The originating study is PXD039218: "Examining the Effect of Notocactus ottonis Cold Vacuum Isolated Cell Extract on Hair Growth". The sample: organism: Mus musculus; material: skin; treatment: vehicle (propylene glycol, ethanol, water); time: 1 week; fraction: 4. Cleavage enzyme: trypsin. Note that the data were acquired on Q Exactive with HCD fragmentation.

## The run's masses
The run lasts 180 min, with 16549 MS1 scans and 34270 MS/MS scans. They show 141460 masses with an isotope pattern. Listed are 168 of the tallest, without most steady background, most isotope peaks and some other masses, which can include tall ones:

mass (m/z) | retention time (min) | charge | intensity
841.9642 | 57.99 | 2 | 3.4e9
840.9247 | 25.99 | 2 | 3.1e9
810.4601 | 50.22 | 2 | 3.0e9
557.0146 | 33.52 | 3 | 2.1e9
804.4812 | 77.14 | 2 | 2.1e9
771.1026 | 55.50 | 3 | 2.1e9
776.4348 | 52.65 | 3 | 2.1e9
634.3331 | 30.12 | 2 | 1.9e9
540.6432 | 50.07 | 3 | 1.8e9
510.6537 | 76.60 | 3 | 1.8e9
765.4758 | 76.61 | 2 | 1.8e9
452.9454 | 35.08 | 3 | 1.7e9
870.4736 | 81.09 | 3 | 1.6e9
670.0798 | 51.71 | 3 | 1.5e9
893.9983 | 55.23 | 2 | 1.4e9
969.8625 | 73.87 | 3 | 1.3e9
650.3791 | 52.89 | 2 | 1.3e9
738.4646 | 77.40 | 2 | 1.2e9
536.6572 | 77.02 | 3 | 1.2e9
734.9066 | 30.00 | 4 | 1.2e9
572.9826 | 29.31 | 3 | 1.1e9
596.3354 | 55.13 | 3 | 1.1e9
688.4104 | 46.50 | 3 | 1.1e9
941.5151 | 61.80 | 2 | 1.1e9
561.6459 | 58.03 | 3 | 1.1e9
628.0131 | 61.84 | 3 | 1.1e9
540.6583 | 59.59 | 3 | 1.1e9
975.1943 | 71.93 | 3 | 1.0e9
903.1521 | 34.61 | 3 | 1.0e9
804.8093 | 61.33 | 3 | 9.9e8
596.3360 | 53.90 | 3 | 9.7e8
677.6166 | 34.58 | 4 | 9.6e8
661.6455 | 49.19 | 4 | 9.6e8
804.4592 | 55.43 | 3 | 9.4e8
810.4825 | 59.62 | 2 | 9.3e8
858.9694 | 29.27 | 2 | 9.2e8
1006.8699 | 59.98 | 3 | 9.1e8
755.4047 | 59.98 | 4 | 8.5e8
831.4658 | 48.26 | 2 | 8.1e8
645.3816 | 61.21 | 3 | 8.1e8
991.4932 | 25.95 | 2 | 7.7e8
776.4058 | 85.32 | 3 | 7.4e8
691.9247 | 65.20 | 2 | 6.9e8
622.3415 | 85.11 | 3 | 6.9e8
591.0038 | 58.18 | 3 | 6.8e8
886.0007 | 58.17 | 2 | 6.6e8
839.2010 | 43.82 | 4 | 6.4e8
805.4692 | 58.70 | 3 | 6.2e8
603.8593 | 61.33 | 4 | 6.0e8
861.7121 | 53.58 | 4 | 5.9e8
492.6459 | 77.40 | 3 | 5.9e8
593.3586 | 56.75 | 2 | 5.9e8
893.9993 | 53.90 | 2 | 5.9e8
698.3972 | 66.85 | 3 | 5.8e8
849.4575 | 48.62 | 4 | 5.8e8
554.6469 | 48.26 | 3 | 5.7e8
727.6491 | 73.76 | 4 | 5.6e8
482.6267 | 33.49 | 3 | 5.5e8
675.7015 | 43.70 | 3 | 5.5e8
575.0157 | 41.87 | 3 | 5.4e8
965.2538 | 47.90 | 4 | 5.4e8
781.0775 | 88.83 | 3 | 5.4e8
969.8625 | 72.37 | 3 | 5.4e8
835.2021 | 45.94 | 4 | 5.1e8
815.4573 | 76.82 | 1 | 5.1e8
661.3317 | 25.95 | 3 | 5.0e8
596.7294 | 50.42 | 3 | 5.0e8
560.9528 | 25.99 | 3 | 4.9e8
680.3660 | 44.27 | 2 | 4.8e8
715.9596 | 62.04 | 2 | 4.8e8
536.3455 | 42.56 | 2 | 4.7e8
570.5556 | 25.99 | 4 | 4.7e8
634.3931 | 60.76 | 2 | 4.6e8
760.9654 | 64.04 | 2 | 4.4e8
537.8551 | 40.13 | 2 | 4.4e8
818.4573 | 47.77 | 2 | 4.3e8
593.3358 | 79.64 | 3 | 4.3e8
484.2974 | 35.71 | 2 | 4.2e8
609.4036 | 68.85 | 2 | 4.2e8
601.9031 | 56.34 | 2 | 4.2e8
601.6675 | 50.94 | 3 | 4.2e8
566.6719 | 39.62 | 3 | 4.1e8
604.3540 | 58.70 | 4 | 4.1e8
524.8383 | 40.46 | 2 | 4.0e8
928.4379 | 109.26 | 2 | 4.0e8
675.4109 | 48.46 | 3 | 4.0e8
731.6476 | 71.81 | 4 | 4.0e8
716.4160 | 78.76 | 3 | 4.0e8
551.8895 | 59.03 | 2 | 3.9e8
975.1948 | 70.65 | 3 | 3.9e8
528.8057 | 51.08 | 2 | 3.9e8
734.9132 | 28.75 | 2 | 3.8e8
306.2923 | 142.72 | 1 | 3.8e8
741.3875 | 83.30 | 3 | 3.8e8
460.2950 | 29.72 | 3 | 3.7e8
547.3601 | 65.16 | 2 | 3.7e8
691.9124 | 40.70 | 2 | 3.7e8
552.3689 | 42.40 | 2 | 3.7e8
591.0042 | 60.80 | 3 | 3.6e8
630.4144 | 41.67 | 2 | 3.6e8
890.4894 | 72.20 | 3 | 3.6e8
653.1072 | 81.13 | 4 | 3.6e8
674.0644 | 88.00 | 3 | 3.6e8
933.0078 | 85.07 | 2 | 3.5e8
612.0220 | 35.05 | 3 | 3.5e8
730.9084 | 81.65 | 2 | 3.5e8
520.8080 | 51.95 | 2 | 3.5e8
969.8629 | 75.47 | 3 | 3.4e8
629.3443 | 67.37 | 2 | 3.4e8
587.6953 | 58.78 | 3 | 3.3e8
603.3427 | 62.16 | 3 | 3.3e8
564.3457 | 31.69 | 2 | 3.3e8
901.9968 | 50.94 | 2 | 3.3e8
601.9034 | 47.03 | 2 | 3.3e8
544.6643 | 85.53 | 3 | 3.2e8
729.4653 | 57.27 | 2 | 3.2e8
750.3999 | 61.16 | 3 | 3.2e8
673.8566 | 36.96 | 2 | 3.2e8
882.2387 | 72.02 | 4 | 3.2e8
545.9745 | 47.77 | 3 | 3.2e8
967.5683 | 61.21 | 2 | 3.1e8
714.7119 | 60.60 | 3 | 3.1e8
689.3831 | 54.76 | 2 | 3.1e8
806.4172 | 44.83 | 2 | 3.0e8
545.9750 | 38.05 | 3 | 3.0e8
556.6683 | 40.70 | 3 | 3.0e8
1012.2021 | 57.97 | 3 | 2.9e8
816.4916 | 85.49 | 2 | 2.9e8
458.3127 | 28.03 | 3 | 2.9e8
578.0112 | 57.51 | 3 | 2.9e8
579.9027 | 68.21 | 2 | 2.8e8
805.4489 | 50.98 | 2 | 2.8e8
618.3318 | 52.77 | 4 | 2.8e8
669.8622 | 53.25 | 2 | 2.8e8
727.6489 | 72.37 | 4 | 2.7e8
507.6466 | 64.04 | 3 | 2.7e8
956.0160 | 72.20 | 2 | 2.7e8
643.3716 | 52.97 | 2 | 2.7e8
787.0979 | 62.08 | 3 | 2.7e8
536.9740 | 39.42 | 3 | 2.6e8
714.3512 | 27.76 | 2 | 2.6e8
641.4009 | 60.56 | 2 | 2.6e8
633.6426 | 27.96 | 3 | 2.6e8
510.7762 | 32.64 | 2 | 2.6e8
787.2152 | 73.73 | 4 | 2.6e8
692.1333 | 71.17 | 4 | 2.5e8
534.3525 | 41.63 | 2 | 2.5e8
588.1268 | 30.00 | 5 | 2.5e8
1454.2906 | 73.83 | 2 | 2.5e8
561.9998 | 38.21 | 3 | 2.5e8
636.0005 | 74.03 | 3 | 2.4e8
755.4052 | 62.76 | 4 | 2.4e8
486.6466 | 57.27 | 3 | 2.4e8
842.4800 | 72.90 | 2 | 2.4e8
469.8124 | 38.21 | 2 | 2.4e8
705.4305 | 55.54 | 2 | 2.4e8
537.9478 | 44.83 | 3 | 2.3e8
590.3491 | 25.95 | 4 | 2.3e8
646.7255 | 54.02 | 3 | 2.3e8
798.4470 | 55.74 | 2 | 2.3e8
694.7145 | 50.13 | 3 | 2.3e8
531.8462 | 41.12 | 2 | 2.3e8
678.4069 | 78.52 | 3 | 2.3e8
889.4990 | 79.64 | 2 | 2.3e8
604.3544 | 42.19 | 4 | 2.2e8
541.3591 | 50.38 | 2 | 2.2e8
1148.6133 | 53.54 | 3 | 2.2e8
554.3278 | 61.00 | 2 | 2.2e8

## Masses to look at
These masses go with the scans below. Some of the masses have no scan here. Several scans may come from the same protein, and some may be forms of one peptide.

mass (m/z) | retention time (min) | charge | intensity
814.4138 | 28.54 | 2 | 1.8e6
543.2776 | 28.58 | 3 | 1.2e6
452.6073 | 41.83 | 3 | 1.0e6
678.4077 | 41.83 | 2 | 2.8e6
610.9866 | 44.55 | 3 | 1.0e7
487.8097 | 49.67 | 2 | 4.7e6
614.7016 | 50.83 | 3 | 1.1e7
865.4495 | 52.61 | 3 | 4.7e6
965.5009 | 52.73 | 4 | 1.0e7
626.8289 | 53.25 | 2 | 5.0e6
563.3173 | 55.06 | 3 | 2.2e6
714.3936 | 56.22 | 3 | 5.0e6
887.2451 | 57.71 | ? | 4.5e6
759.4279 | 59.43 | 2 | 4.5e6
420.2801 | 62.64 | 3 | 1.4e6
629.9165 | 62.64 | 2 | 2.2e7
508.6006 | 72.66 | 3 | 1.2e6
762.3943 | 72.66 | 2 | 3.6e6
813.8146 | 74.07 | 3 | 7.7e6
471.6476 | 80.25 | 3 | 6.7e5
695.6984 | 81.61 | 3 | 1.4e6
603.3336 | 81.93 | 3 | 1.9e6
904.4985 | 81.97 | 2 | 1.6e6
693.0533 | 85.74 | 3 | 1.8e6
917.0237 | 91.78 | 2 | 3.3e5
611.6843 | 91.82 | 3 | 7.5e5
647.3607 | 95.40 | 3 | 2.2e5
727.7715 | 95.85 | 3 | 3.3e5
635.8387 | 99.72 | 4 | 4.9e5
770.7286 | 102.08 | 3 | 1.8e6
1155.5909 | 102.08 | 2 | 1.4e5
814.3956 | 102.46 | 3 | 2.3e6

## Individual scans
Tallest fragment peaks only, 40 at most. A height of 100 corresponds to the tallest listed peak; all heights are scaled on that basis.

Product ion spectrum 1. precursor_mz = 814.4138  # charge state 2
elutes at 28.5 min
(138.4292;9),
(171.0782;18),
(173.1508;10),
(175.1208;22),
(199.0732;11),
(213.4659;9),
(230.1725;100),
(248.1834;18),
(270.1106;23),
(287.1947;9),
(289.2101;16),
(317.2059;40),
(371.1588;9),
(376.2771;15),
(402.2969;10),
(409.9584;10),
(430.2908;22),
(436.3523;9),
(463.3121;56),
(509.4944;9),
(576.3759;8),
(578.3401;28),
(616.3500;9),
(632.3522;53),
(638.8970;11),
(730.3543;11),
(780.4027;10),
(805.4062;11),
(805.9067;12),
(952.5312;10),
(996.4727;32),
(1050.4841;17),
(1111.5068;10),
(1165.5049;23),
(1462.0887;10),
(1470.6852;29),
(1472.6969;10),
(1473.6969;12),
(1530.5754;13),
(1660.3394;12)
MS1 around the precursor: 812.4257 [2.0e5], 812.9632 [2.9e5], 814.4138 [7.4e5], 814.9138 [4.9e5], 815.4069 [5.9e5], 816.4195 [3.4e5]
Putative peptide: (+229.16)-SLSDSESDDSK(+229.16) - very high
Protein: Chromobox protein homolog 3 (Cbx3, P23198, Mus musculus)
What each peak is: 230.1725 -> intact tag | 289.2101 -> a1 | 317.2059 -> b1 | 376.2771 -> y1 | 402.2969 -> a2 | 430.2908 -> b2 | 463.3121 -> y2 | 578.3401 -> y3 | 632.3522 -> b4 | 780.4027 -> y5 | 805.4062 -> prec-H2O++ | 805.9067 -> prec-NH3++ | 996.4727 -> y7 | 1050.4841 -> b8 | 1111.5068 -> y8 | 1165.5049 -> b9

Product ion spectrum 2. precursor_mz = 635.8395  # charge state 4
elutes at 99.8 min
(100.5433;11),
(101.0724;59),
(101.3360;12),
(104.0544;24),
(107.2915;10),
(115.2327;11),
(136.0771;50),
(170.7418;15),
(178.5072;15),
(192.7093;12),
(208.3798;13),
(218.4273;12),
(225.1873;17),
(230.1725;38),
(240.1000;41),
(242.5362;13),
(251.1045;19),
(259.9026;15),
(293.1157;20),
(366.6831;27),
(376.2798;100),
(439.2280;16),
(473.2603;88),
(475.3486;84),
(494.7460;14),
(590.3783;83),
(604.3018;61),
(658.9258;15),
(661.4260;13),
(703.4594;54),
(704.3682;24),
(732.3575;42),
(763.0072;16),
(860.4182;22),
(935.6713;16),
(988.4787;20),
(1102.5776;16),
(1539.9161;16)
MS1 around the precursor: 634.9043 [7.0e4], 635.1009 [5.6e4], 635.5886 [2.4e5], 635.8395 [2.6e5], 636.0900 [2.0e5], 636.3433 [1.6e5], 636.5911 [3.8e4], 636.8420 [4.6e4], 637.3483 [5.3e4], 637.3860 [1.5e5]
Putative peptide: (+229.16)-DQMQQQLSDYEQLLDVK(+229.16) with an M+1 precursor - very high
Protein: Lamin-B1 (Lmnb1, P14733, Mus musculus)
What each peak is: 101.0724 -> imm. Q | 104.0544 -> imm. M | 136.0771 -> imm. Y | 230.1725 -> intact tag | 293.1157 -> internal YE | 376.2798 -> y1 | 473.2603 -> b2 | 475.3486 -> y2 | 590.3783 -> y3 | 604.3018 -> b3 | 703.4594 -> y4 | 704.3682 -> a4 | 732.3575 -> b4 | 860.4182 -> b5 | 988.4787 -> b6

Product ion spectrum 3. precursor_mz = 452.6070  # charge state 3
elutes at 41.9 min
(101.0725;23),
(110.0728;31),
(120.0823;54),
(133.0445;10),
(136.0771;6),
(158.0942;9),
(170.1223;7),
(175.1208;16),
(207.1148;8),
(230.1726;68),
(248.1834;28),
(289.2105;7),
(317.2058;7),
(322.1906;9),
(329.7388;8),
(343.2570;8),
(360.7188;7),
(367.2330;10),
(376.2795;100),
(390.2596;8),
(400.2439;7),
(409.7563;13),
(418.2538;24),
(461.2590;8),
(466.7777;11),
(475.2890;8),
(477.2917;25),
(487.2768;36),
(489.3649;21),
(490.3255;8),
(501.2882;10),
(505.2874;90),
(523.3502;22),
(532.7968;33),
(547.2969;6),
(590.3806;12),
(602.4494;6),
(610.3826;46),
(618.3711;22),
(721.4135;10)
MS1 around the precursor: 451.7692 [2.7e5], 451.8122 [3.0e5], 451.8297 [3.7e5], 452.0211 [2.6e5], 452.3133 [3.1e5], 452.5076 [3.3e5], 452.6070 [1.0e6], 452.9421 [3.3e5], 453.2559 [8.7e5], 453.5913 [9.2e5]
Putative peptide: (+229.16)-STSIQSFK(+229.16) - very high
Protein: Plastin-3 (Pls3, Q99K51, Mus musculus)
What each peak is: 101.0725 -> imm. Q | 120.0823 -> imm. F | 230.1726 -> intact tag | 289.2105 -> a1 | 317.2058 -> b1 | 360.7188 -> y4-H2O++ | 376.2795 -> y1 | 390.2596 -> a2 | 400.2439 -> b2-H2O | 418.2538 -> b2 | 477.2917 -> a3 | 487.2768 -> b3-H2O | 505.2874 -> b3 | 523.3502 -> y2 | 590.3806 -> a4 | 610.3826 -> y3 | 618.3711 -> b4 | 721.4135 -> y4-NH3

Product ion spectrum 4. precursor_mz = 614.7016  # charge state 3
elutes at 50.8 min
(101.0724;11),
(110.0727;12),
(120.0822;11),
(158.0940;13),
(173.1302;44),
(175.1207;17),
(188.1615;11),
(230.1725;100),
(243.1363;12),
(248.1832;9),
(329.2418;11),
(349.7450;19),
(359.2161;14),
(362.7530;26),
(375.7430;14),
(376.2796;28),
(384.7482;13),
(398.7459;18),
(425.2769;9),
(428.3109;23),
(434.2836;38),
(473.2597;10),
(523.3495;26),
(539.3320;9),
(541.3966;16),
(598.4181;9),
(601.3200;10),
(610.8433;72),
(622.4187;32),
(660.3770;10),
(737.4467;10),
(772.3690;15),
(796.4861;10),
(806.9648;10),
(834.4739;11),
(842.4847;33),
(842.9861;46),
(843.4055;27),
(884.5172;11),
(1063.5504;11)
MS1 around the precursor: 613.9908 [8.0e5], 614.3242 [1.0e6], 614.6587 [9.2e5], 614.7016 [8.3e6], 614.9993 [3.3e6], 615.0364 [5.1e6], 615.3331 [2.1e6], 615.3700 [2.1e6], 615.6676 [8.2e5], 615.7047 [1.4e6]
Putative peptide: (+229.16)-ENQK(+229.16)FDVFK(+229.16) - very high
Protein: Cystatin-B (Cstb, Q62426, Mus musculus)
What each peak is: 101.0724 -> imm. Q | 120.0822 -> imm. F | 230.1725 -> intact tag | 359.2161 -> b1 | 376.2796 -> y1 | 473.2597 -> b2 | 523.3495 -> y2 | 601.3200 -> b3 | 610.8433 -> b6++ | 622.4187 -> y3 | 660.3770 -> b7++ | 737.4467 -> y4 | 884.5172 -> y5

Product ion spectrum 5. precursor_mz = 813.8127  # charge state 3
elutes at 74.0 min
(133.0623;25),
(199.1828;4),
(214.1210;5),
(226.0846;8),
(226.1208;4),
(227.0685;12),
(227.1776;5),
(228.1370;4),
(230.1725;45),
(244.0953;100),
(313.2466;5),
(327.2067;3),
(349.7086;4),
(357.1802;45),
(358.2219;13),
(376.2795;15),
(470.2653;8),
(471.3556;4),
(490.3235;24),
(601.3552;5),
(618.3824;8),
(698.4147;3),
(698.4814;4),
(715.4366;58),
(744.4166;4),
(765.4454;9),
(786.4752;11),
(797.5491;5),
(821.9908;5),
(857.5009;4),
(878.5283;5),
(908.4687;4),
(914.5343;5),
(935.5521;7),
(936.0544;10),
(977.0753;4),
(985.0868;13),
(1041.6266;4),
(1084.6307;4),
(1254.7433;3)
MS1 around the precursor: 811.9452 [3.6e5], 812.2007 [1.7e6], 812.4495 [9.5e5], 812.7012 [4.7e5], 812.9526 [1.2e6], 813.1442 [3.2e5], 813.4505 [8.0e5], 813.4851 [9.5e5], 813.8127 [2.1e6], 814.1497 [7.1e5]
Putative peptide: no confident match

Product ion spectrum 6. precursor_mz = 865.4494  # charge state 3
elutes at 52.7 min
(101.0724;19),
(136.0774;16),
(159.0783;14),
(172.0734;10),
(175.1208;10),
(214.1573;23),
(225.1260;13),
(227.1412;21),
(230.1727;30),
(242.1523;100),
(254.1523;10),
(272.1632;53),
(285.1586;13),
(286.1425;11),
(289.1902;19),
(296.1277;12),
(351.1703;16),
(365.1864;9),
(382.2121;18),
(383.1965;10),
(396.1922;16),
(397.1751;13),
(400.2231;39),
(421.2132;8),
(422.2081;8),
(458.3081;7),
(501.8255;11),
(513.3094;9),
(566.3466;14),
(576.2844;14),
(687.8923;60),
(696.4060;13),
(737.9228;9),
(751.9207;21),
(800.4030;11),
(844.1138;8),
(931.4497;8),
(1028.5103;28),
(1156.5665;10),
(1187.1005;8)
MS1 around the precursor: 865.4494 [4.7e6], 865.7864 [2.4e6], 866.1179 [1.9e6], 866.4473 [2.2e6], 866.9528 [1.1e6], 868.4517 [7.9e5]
Putative peptide: (+229.16)-LK(+229.16)NTSEQDQPM(+15.99)GGWEMIR - low; or (+229.16)-LK(+229.16)NTSEQDQPMGGWEM(+15.99)IR - very low
Protein: Lamin-B1 (Lmnb1, P14733, Mus musculus)
What each peak is for the leading candidate: 101.0724 -> imm. Q | 175.1208 -> y1 | 230.1727 -> intact tag | 458.3081 -> b4++ | 501.8255 -> b5++ | 566.3466 -> b6++ | 687.8923 -> b8++ | 751.9207 -> b9++ | 844.1138 -> prec-CH4SO+++ | 931.4497 -> y8-CH4SO | 1028.5103 -> y9-CH4SO | 1156.5665 -> y10-CH4SO

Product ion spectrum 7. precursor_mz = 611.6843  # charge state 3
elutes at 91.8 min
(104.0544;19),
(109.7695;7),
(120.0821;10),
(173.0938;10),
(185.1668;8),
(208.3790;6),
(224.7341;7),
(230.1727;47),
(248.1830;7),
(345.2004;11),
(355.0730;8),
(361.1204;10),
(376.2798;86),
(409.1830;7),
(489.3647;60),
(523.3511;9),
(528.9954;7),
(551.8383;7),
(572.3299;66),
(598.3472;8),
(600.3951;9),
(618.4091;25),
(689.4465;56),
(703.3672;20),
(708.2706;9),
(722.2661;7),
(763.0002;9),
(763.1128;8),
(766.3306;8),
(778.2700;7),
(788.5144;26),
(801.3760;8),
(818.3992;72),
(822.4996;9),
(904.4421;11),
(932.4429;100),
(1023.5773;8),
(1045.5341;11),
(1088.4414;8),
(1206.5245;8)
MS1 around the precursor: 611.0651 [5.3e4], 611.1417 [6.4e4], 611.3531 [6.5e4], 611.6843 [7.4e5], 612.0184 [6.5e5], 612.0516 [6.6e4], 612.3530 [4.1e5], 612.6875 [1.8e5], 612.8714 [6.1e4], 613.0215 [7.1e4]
Putative peptide: (+229.16)-VEMNENVLGELK(+229.16) - high
Protein: Ectopic P granules protein 5 homolog (Epg5, Q80TA9, Mus musculus)
What each peak is: 104.0544 -> imm. M | 230.1727 -> intact tag | 376.2798 -> y1 | 489.3647 -> y2 | 600.3951 -> y3-H2O | 618.4091 -> y3 | 703.3672 -> b4 | 788.5144 -> y5 | 1045.5341 -> b7

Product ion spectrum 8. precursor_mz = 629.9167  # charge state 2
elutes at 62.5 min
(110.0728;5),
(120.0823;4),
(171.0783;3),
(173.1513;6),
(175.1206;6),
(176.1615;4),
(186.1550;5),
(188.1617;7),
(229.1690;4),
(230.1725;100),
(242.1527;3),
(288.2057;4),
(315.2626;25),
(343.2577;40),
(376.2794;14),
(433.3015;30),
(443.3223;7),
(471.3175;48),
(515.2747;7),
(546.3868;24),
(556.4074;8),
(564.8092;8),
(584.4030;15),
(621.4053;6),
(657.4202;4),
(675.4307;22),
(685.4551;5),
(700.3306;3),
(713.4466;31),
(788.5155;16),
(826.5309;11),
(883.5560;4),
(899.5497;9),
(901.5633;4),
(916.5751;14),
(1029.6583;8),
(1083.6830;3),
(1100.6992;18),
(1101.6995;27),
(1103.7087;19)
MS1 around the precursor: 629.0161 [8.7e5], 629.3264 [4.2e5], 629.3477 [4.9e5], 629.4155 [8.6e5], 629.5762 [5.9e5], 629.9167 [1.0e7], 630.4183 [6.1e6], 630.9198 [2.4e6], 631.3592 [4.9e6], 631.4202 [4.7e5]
Putative peptide: (+229.16)-LQIELGK(+229.16) - low; or (+229.16)-LQIEIGK(+229.16) - very low
Protein: Lamin-B1 (Lmnb1, P14733, Mus musculus) (or a close relative)
What each peak is for the leading candidate: 230.1725 -> intact tag | 242.1527 -> internal QI | 315.2626 -> a1 | 343.2577 -> b1 | 376.2794 -> y1 | 433.3015 -> y2 | 443.3223 -> a2 | 471.3175 -> b2 | 546.3868 -> y3 | 556.4074 -> a3 | 584.4030 -> b3 | 621.4053 -> prec-NH3++ | 657.4202 -> y4-H2O | 675.4307 -> y4 | 685.4551 -> a4 | 713.4466 -> b4 | 788.5155 -> y5 | 826.5309 -> b5 | 883.5560 -> b6 | 899.5497 -> y6-NH3 | 916.5751 -> y6

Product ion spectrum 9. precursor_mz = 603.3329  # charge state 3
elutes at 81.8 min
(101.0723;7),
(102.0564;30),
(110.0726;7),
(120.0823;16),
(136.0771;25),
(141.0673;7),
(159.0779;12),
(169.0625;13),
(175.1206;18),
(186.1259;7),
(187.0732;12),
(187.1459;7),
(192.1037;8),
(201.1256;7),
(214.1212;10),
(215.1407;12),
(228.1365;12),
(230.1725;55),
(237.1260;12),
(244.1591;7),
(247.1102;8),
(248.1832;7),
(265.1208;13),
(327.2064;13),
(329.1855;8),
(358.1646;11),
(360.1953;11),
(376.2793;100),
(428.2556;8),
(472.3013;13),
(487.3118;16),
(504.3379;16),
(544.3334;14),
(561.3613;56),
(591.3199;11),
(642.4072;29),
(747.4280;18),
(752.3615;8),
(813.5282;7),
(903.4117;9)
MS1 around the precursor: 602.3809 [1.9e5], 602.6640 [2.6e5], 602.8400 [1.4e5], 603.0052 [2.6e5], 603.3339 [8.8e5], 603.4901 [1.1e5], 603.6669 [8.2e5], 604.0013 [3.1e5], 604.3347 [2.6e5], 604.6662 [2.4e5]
Putative peptide: YTLNVLEDLGEGQK(+229.16) - high
Protein: Plastin-3 (Pls3, Q99K51, Mus musculus)
What each peak is: 101.0723 -> imm. Q | 102.0564 -> imm. E | 136.0771 -> imm. Y | 159.0779 -> internal GE-CO | 169.0625 -> internal GE-H2O | 186.1259 -> internal NV-CO | 187.0732 -> internal GE | 187.1459 -> internal TL-CO | 214.1212 -> internal NV | 215.1407 -> internal TL | 228.1365 -> internal LN | 230.1725 -> intact tag | 237.1260 -> a2 | 244.1591 -> y2-NH3++ | 247.1102 -> b2-H2O | 265.1208 -> b2 | 327.2064 -> internal LNV | 329.1855 -> internal TLN | 358.1646 -> internal LED | 360.1953 -> b3-H2O | 376.2793 -> y1 | 428.2556 -> internal TLNV | 487.3118 -> y2-NH3 | 504.3379 -> y2 | 544.3334 -> y3-NH3 | 561.3613 -> y3 | 591.3199 -> b5 | 747.4280 -> y5

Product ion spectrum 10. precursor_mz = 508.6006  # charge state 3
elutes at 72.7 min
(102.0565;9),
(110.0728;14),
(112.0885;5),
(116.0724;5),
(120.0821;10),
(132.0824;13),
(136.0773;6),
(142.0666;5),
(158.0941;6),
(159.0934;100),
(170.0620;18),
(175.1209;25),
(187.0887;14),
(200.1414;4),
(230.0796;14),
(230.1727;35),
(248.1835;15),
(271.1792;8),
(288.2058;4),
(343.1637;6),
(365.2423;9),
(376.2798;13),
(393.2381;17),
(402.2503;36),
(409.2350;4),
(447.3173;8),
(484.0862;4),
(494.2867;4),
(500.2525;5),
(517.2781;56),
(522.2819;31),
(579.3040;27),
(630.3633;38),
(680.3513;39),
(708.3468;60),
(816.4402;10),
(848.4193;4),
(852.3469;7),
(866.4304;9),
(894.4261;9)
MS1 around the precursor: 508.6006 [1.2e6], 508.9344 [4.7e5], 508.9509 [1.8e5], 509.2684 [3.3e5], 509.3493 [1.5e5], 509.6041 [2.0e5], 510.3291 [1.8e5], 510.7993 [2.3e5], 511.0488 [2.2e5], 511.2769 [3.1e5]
Putative peptide: (+229.16)-YEGEWLDNLR - very high
Protein: Junctophilin-2 (Jph2, Q9ET78, Mus musculus)
What each peak is: 102.0565 -> imm. E | 112.0885 -> imm. R-NH3 | 136.0773 -> imm. Y | 158.0941 -> y1-NH3 | 159.0934 -> imm. W | 175.1209 -> y1 | 230.0796 -> internal DN | 230.1727 -> intact tag | 271.1792 -> y2-NH3 | 288.2058 -> y2 | 343.1637 -> internal LDN | 365.2423 -> a1 | 393.2381 -> b1 | 402.2503 -> y3 | 494.2867 -> a2 | 500.2525 -> y4-NH3 | 517.2781 -> y4 | 522.2819 -> b2 | 579.3040 -> b3 | 630.3633 -> y5 | 680.3513 -> a4 | 708.3468 -> b4 | 816.4402 -> y6 | 866.4304 -> a5 | 894.4261 -> b5

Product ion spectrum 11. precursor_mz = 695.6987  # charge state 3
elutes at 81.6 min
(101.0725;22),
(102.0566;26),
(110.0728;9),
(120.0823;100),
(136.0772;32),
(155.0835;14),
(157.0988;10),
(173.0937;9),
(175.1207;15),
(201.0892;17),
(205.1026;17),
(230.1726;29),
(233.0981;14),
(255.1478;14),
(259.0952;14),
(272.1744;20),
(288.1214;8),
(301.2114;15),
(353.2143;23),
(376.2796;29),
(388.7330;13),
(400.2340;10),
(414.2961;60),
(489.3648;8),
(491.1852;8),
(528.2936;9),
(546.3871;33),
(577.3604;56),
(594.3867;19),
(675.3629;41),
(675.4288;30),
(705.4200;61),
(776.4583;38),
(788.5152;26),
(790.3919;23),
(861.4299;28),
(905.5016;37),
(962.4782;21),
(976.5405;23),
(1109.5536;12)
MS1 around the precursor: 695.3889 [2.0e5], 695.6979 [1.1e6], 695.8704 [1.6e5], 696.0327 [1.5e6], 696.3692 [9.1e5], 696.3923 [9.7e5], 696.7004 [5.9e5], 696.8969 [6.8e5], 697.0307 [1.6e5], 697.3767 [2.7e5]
Putative peptide: (+229.16)-ALYQAEAFTADFQQPR - very high
Protein: Serine (or cysteine) peptidase inhibitor, clade A, member 3N (Serpina3n, G3X8T9, Mus musculus)
What each peak is: 101.0725 -> imm. Q | 102.0566 -> imm. E | 120.0823 -> imm. F | 136.0772 -> imm. Y | 155.0835 -> internal TA-H2O | 173.0937 -> internal TA | 175.1207 -> y1 | 201.0892 -> internal AE | 230.1726 -> intact tag | 255.1478 -> y2-NH3 | 272.1744 -> y2 | 288.1214 -> internal TAD | 301.2114 -> b1 | 400.2340 -> y3 | 414.2961 -> b2 | 528.2936 -> y4 | 577.3604 -> b3 | 675.3629 -> y5 | 705.4200 -> b4 | 776.4583 -> b5 | 790.3919 -> y6 | 861.4299 -> y7 | 905.5016 -> b6 | 962.4782 -> y8 | 976.5405 -> b7 | 1109.5536 -> y9

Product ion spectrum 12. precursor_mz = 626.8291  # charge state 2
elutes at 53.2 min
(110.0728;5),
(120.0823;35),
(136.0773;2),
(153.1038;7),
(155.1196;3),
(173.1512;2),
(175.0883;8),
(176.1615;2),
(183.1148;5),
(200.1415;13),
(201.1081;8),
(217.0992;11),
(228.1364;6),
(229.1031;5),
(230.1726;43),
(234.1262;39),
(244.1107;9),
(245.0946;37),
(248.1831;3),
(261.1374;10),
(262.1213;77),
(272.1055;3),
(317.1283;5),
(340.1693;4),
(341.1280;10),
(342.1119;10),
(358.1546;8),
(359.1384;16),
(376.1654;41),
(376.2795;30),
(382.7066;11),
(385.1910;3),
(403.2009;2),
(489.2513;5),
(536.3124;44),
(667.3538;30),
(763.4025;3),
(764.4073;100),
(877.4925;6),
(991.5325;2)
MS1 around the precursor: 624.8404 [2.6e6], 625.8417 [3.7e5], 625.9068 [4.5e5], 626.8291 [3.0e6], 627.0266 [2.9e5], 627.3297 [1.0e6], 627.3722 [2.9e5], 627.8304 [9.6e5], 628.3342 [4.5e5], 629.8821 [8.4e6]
Putative peptide: NFNLPMC(+57.02)K(+229.16) - very high
Protein: Succinyl-CoA:3-ketoacid coenzyme A transferase 1, mitochondrial (Oxct1, Q9D0K2, Mus musculus)
What each peak is: 120.0823 -> imm. F | 200.1415 -> internal NL-CO | 201.1081 -> internal PM-CO | 228.1364 -> internal NL | 229.1031 -> internal PM | 230.1726 -> intact tag | 234.1262 -> a2 | 244.1107 -> b2-H2O | 245.0946 -> b2-NH3 | 262.1213 -> b2 | 358.1546 -> b3-H2O | 359.1384 -> b3-NH3 | 376.1654 -> b3 | 376.2795 -> y1 | 382.7066 -> y4++ | 489.2513 -> b4 | 536.3124 -> y2 | 667.3538 -> y3 | 764.4073 -> y4 | 877.4925 -> y5 | 991.5325 -> y6

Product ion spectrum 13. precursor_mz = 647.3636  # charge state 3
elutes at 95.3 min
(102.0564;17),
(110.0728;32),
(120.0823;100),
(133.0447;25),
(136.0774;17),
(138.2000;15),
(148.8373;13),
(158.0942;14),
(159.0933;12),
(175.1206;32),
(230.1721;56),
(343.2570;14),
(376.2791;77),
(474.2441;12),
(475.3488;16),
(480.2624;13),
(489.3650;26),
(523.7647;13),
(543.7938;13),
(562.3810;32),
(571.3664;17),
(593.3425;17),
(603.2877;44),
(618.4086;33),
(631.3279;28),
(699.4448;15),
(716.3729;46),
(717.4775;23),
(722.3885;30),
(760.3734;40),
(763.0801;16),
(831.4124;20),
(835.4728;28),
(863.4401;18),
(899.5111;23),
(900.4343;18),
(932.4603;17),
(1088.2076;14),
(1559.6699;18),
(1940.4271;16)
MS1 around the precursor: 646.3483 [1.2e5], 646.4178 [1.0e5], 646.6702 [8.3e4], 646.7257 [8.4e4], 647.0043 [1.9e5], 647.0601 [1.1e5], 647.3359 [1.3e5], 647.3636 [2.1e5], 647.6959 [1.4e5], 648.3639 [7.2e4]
Putative peptide: (+229.16)-DEELFC(+57.02)TVVELK(+229.16) - high
Protein: Serine (or cysteine) peptidase inhibitor, clade A, member 3N (Serpina3n, G3X8T9, Mus musculus)
What each peak is: 102.0564 -> imm. E | 120.0823 -> imm. F | 133.0447 -> imm. C(cam) | 230.1721 -> intact tag | 376.2791 -> y1 | 474.2441 -> b2 | 489.3650 -> y2 | 603.2877 -> b3 | 618.4086 -> y3 | 716.3729 -> b4 | 717.4775 -> y4 | 863.4401 -> b5
Likely interfering peptide: (+229.16)-GAGTDEAC(+57.02)LIEIFASR/3 at m/z 647.00, with 175.1206 -> y1 | 480.2624 -> y4 | 593.3425 -> y5 | 631.3279 -> b5 | 722.3885 -> y6 | 760.3734 -> b6 | 831.4124 -> b7 | 835.4728 -> y7

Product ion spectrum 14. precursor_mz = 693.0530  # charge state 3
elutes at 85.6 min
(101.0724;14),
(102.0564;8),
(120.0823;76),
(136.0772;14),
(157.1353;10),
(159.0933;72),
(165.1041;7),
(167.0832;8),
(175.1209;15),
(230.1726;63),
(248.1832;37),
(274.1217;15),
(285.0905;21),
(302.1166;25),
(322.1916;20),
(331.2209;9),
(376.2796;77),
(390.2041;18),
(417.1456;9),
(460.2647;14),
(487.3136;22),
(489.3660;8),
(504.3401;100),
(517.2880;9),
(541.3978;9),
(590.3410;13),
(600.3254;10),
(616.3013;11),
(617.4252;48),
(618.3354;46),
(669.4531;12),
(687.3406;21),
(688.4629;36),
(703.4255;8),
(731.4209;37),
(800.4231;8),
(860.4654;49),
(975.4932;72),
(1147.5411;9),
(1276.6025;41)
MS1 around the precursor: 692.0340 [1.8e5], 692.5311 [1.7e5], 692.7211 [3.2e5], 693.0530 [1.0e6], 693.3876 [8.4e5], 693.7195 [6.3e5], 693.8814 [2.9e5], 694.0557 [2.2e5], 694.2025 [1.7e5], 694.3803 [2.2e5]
Putative peptide: (+229.16)-TEGTLEDWDLAIQK(+229.16) - very high
Protein: Spliceosome associated factor 3, U4/U6 recycling protein (Sart3, Q9JLI8, Mus musculus)
What each peak is: 101.0724 -> imm. Q | 102.0564 -> imm. E | 159.0933 -> imm. W | 230.1726 -> intact tag | 274.1217 -> internal DW-CO | 302.1166 -> internal DW | 331.2209 -> b1 | 376.2796 -> y1 | 417.1456 -> internal DWD | 460.2647 -> b2 | 487.3136 -> y2-NH3 | 504.3401 -> y2 | 517.2880 -> b3 | 590.3410 -> a4 | 600.3254 -> b4-H2O | 617.4252 -> y3 | 618.3354 -> b4 | 688.4629 -> y4 | 703.4255 -> a5 | 731.4209 -> b5 | 860.4654 -> b6 | 975.4932 -> b7 | 1276.6025 -> b9

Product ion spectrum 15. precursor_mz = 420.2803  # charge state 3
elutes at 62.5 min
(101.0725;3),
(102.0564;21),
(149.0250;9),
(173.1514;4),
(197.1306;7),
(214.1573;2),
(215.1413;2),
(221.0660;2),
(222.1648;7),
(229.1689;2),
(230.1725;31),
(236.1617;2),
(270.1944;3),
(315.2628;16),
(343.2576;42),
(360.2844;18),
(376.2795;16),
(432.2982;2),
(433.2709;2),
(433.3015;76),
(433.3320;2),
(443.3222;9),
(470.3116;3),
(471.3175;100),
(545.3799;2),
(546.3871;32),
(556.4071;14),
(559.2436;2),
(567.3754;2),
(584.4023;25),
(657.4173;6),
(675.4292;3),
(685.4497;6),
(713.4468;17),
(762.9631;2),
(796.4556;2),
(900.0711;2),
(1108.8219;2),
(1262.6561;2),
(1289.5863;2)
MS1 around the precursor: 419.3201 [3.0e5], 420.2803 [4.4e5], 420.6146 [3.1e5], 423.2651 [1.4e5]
Putative peptide: (+229.16)-LQIELGK(+229.16) - low; or (+229.16)-LQIEIGK(+229.16) - very low
Protein: Lamin-B1 (Lmnb1, P14733, Mus musculus) (or a close relative)
What each peak is for the leading candidate: 101.0725 -> imm. Q | 102.0564 -> imm. E | 230.1725 -> intact tag | 315.2628 -> a1 | 343.2576 -> b1 | 376.2795 -> y1 | 433.3015 -> y2 | 443.3222 -> a2 | 471.3175 -> b2 | 546.3871 -> y3 | 556.4071 -> a3 | 567.3754 -> b3-NH3 | 584.4023 -> b3 | 657.4173 -> y4-H2O | 675.4292 -> y4 | 685.4497 -> a4 | 713.4468 -> b4

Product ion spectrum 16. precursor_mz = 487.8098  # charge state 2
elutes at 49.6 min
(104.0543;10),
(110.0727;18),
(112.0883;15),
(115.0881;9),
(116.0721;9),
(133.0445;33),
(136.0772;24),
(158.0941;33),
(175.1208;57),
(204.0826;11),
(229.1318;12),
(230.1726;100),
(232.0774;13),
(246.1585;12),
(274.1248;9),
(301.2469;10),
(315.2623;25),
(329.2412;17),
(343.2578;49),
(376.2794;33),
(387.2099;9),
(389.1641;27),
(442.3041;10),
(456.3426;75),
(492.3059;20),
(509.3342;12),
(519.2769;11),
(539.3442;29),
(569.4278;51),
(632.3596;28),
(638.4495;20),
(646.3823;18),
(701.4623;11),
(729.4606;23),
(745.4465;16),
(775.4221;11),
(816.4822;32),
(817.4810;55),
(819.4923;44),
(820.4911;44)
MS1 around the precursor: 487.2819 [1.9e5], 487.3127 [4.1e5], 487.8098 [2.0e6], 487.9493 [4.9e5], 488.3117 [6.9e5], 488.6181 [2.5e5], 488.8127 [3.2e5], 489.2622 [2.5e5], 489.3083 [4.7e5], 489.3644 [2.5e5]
Putative peptide: (+229.16)-LLAAMAR - high
Protein: Oxysterol-binding protein-related protein 1 (Osbpl1a, Q91XL9, Mus musculus)
What each peak is: 104.0543 -> imm. M | 112.0883 -> imm. R-NH3 | 158.0941 -> y1-NH3 | 175.1208 -> y1 | 229.1318 -> y2-NH3 | 230.1726 -> intact tag | 246.1585 -> y2 | 274.1248 -> internal AAM | 315.2623 -> a1 | 343.2578 -> b1 | 387.2099 -> internal LAAM | 456.3426 -> b2 | 519.2769 -> y5 | 632.3596 -> y6 | 701.4623 -> a5 | 729.4606 -> b5

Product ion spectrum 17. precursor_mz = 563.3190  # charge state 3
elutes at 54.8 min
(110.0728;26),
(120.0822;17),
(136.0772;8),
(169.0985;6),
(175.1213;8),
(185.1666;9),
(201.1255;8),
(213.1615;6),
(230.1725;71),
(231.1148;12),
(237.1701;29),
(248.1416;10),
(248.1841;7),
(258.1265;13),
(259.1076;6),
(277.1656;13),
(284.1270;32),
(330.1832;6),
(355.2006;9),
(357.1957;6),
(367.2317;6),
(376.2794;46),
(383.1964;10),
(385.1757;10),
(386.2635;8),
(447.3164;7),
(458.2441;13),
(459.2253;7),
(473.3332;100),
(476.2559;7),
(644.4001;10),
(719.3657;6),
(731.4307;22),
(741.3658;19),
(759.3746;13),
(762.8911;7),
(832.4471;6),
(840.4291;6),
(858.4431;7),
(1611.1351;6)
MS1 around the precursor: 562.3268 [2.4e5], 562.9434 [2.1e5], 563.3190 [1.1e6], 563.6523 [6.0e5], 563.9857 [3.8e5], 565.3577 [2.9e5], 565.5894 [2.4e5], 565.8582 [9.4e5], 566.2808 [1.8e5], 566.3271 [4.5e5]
Putative peptide: QFVTPADVVSGNPK(+229.16) - very high
Protein: Plastin-3 (Pls3, Q99K51, Mus musculus) (or a close relative)
What each peak is: 120.0822 -> imm. F | 169.0985 -> internal PA | 201.1255 -> internal VT | 230.1725 -> intact tag | 237.1701 -> y2++ | 248.1416 -> a2 | 258.1265 -> b2-H2O | 259.1076 -> b2-NH3 | 284.1270 -> internal PAD | 357.1957 -> b3-H2O | 376.2794 -> y1 | 383.1964 -> internal PADV | 385.1757 -> internal TPAD | 458.2441 -> b4-H2O | 459.2253 -> b4-NH3 | 473.3332 -> y2 | 476.2559 -> b4 | 644.4001 -> y4 | 731.4307 -> y5 | 741.3658 -> b7-H2O | 759.3746 -> b7 | 840.4291 -> b8-H2O | 858.4431 -> b8

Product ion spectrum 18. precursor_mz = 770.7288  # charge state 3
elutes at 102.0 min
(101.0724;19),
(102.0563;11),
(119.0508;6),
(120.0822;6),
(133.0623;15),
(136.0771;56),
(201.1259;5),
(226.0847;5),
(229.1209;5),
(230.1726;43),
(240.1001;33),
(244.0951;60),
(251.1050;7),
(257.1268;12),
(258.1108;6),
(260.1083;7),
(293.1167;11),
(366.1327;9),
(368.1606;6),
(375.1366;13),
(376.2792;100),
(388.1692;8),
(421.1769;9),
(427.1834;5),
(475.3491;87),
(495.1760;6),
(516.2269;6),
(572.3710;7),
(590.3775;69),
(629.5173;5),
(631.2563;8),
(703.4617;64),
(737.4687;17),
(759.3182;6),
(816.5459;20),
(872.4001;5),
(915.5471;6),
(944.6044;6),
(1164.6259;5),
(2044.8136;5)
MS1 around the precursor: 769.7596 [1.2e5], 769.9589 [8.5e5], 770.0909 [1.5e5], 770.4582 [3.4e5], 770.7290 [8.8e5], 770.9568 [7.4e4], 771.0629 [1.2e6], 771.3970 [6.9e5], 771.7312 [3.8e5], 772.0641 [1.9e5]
Putative peptide: DQMQQQLSDYEQLLDVK(+229.16) - very high
Protein: Lamin-B1 (Lmnb1, P14733, Mus musculus)
What each peak is: 101.0724 -> imm. Q | 102.0563 -> imm. E | 136.0771 -> imm. Y | 201.1259 -> internal LS | 226.0847 -> b2-H2O | 229.1209 -> internal LD | 230.1726 -> intact tag | 240.1001 -> internal EQ-H2O | 244.0951 -> b2 | 257.1268 -> internal QQ | 258.1108 -> internal EQ | 260.1083 -> internal QM | 293.1167 -> internal YE | 366.1327 -> internal SDY | 375.1366 -> b3 | 376.2792 -> y1 | 388.1692 -> internal QMQ | 421.1769 -> internal YEQ | 475.3491 -> y2 | 495.1760 -> internal SDYE | 516.2269 -> internal QMQQ | 572.3710 -> y3-H2O | 590.3775 -> y3 | 631.2563 -> b5 | 703.4617 -> y4 | 759.3182 -> b6 | 816.5459 -> y5 | 872.4001 -> b7 | 944.6044 -> y6

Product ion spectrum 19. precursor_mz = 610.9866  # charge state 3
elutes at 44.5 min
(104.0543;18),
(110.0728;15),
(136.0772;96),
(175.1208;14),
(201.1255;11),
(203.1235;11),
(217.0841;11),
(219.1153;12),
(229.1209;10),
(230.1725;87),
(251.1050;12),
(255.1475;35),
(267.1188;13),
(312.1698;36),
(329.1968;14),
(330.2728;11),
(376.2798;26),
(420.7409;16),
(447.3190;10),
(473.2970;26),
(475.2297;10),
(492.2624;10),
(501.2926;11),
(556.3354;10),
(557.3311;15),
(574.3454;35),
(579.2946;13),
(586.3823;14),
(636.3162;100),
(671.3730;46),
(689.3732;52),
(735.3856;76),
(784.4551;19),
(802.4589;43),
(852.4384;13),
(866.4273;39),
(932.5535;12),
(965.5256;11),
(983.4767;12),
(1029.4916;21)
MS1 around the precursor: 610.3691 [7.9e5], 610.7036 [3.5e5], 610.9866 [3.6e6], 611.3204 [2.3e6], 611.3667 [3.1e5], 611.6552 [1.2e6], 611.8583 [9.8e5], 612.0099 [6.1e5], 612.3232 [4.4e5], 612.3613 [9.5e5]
Putative peptide: IDK(+229.16)TDYMVGSYGPR - very high
Protein: Rho GDP-dissociation inhibitor 1 (Arhgdia, Q99PT1, Mus musculus)
What each peak is: 104.0543 -> imm. M | 136.0772 -> imm. Y | 175.1208 -> y1 | 201.1255 -> a2 | 217.0841 -> internal TD | 229.1209 -> b2 | 230.1725 -> intact tag | 251.1050 -> internal SY | 255.1475 -> y2-NH3 | 312.1698 -> y3-NH3 | 329.1968 -> y3 | 473.2970 -> internal DK(+229.16) | 475.2297 -> y4-NH3 | 492.2624 -> y4 | 556.3354 -> internal DK(+229.16)T-H2O | 574.3454 -> internal DK(+229.16)T | 579.2946 -> y5 | 586.3823 -> b3 | 636.3162 -> y6 | 689.3732 -> internal DK(+229.16)TD | 735.3856 -> y7 | 784.4551 -> b5-H2O | 802.4589 -> b5 | 866.4273 -> y8 | 965.5256 -> b6 | 1029.4916 -> y9

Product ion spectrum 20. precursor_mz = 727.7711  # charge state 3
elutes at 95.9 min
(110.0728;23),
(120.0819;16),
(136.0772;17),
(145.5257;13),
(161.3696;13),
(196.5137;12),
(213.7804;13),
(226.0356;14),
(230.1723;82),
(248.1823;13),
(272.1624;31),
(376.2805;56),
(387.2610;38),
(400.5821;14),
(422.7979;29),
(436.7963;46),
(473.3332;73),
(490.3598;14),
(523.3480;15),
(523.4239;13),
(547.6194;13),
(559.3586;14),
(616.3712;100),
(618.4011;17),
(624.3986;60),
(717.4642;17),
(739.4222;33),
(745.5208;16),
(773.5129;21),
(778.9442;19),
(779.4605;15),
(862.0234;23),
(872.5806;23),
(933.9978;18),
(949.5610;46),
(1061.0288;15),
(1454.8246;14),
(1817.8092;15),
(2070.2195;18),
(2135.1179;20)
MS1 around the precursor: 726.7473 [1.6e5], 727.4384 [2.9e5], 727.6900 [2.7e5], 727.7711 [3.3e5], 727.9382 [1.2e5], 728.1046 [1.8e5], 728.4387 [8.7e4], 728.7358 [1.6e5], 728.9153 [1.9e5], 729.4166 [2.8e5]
Putative peptide: (+229.16)-WK(+229.16)VPFDPLDTFK(+229.16) with an M+1 precursor - very high
Protein: Serine (or cysteine) peptidase inhibitor, clade A, member 3N (Serpina3n, G3X8T9, Mus musculus)
What each peak is: 120.0819 -> imm. F | 230.1723 -> intact tag | 376.2805 -> y1 | 387.2610 -> b2++ | 436.7963 -> b3++ | 523.3480 -> y2 | 616.3712 -> b6++ | 624.3986 -> y3 | 739.4222 -> y4 | 745.5208 -> a2 | 773.5129 -> b2 | 778.9442 -> b9++ | 872.5806 -> b3 | 949.5610 -> y6

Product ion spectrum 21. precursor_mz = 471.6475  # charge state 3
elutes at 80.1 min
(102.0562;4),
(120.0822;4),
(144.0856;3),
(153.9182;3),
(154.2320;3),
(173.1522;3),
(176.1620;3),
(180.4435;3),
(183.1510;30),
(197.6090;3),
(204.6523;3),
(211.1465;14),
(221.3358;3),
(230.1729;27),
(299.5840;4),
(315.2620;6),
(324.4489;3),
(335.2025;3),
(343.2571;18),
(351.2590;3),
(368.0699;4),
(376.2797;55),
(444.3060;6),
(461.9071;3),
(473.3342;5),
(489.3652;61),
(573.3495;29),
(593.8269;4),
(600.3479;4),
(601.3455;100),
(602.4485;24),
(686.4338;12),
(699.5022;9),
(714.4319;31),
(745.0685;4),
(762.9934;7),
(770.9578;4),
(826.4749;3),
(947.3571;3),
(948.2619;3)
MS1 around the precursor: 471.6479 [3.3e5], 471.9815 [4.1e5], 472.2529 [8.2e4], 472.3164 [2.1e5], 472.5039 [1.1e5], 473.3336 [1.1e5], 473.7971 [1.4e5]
Putative peptide: (+229.16)-LEEIPLIK(+229.16) - very high
Protein: Eukaryotic translation initiation factor 3 subunit A (Eif3a, P23116, Mus musculus)
What each peak is: 102.0562 -> imm. E | 183.1510 -> internal IP-CO | 211.1465 -> internal IP | 230.1729 -> intact tag | 315.2620 -> a1 | 343.2571 -> b1 | 376.2797 -> y1 | 444.3060 -> a2 | 489.3652 -> y2 | 573.3495 -> a3 | 601.3455 -> b3 | 602.4485 -> y3 | 686.4338 -> a4 | 699.5022 -> y4 | 714.4319 -> b4

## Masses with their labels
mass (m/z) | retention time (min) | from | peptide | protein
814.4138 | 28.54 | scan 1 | (+229.16)-SLSDSESDDSK(+229.16) | Cbx3
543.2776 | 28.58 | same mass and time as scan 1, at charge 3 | (+229.16)-SLSDSESDDSK(+229.16) | Cbx3
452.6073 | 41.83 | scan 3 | (+229.16)-STSIQSFK(+229.16) | Pls3
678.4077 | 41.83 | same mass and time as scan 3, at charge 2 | (+229.16)-STSIQSFK(+229.16) | Pls3
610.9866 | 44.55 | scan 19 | IDK(+229.16)TDYMVGSYGPR | Arhgdia
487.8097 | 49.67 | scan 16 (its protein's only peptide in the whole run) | (+229.16)-LLAAMAR | Osbpl1a (rests on one peptide)
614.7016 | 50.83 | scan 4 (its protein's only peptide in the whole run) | (+229.16)-ENQK(+229.16)FDVFK(+229.16) | Cstb (rests on one peptide)
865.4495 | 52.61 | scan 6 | (+229.16)-LK(+229.16)NTSEQDQPM(+15.99)GGWEMIR (site uncertain) | Lmnb1
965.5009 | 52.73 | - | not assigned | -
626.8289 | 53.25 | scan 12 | NFNLPMC(+57.02)K(+229.16) | Oxct1
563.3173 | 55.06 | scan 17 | QFVTPADVVSGNPK(+229.16) | Pls3 (or a close relative)
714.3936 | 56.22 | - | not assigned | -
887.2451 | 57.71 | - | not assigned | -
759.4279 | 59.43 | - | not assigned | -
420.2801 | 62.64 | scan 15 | (+229.16)-LQIELGK(+229.16) (I or L uncertain) | Lmnb1 (or a close relative)
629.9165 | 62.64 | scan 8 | (+229.16)-LQIELGK(+229.16) (I or L uncertain) | Lmnb1 (or a close relative)
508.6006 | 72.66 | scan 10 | (+229.16)-YEGEWLDNLR | Jph2
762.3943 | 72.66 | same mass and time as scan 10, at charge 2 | (+229.16)-YEGEWLDNLR | Jph2
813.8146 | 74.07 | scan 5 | not assigned | -
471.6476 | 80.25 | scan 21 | (+229.16)-LEEIPLIK(+229.16) | Eif3a
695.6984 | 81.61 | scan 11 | (+229.16)-ALYQAEAFTADFQQPR | Serpina3n
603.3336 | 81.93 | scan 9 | YTLNVLEDLGEGQK(+229.16) | Pls3
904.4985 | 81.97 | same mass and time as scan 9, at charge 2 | YTLNVLEDLGEGQK(+229.16) | Pls3
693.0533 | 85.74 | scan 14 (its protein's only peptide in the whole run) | (+229.16)-TEGTLEDWDLAIQK(+229.16) | Sart3 (rests on one peptide)
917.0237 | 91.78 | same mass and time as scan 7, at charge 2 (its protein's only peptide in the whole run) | (+229.16)-VEMNENVLGELK(+229.16) | Epg5 (rests on one peptide)
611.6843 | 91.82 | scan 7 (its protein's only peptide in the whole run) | (+229.16)-VEMNENVLGELK(+229.16) | Epg5 (rests on one peptide)
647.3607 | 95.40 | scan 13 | (+229.16)-DEELFC(+57.02)TVVELK(+229.16) | Serpina3n
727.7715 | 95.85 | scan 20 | (+229.16)-WK(+229.16)VPFDPLDTFK(+229.16) with an M+1 precursor | Serpina3n
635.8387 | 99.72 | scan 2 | (+229.16)-DQMQQQLSDYEQLLDVK(+229.16) with an M+1 precursor | Lmnb1
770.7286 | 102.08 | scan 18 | DQMQQQLSDYEQLLDVK(+229.16) | Lmnb1
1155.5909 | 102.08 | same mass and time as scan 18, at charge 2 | DQMQQQLSDYEQLLDVK(+229.16) | Lmnb1
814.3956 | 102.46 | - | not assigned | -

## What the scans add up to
- Scans 2, 6, 8, 15 and 18: 3 peptides of Lamin-B1 (Lmnb1, P14733, Mus musculus). These scans cover residues 104-110, 352-368 and 457-474 of its 588 residues. 1 of the peptides could also come from a close relative.
- Scans 3, 9 and 17: 3 peptides of Plastin-3 (Pls3, Q99K51, Mus musculus). These scans cover residues 351-364, 505-518 and 538-545 of its 630 residues. 1 of the peptides could also come from a close relative.
- Scans 11, 13 and 20: 3 peptides of Serine (or cysteine) peptidase inhibitor, clade A, member 3N (Serpina3n, G3X8T9, Mus musculus). These scans cover residues 157-172, 215-226 and 254-265 of its 418 residues.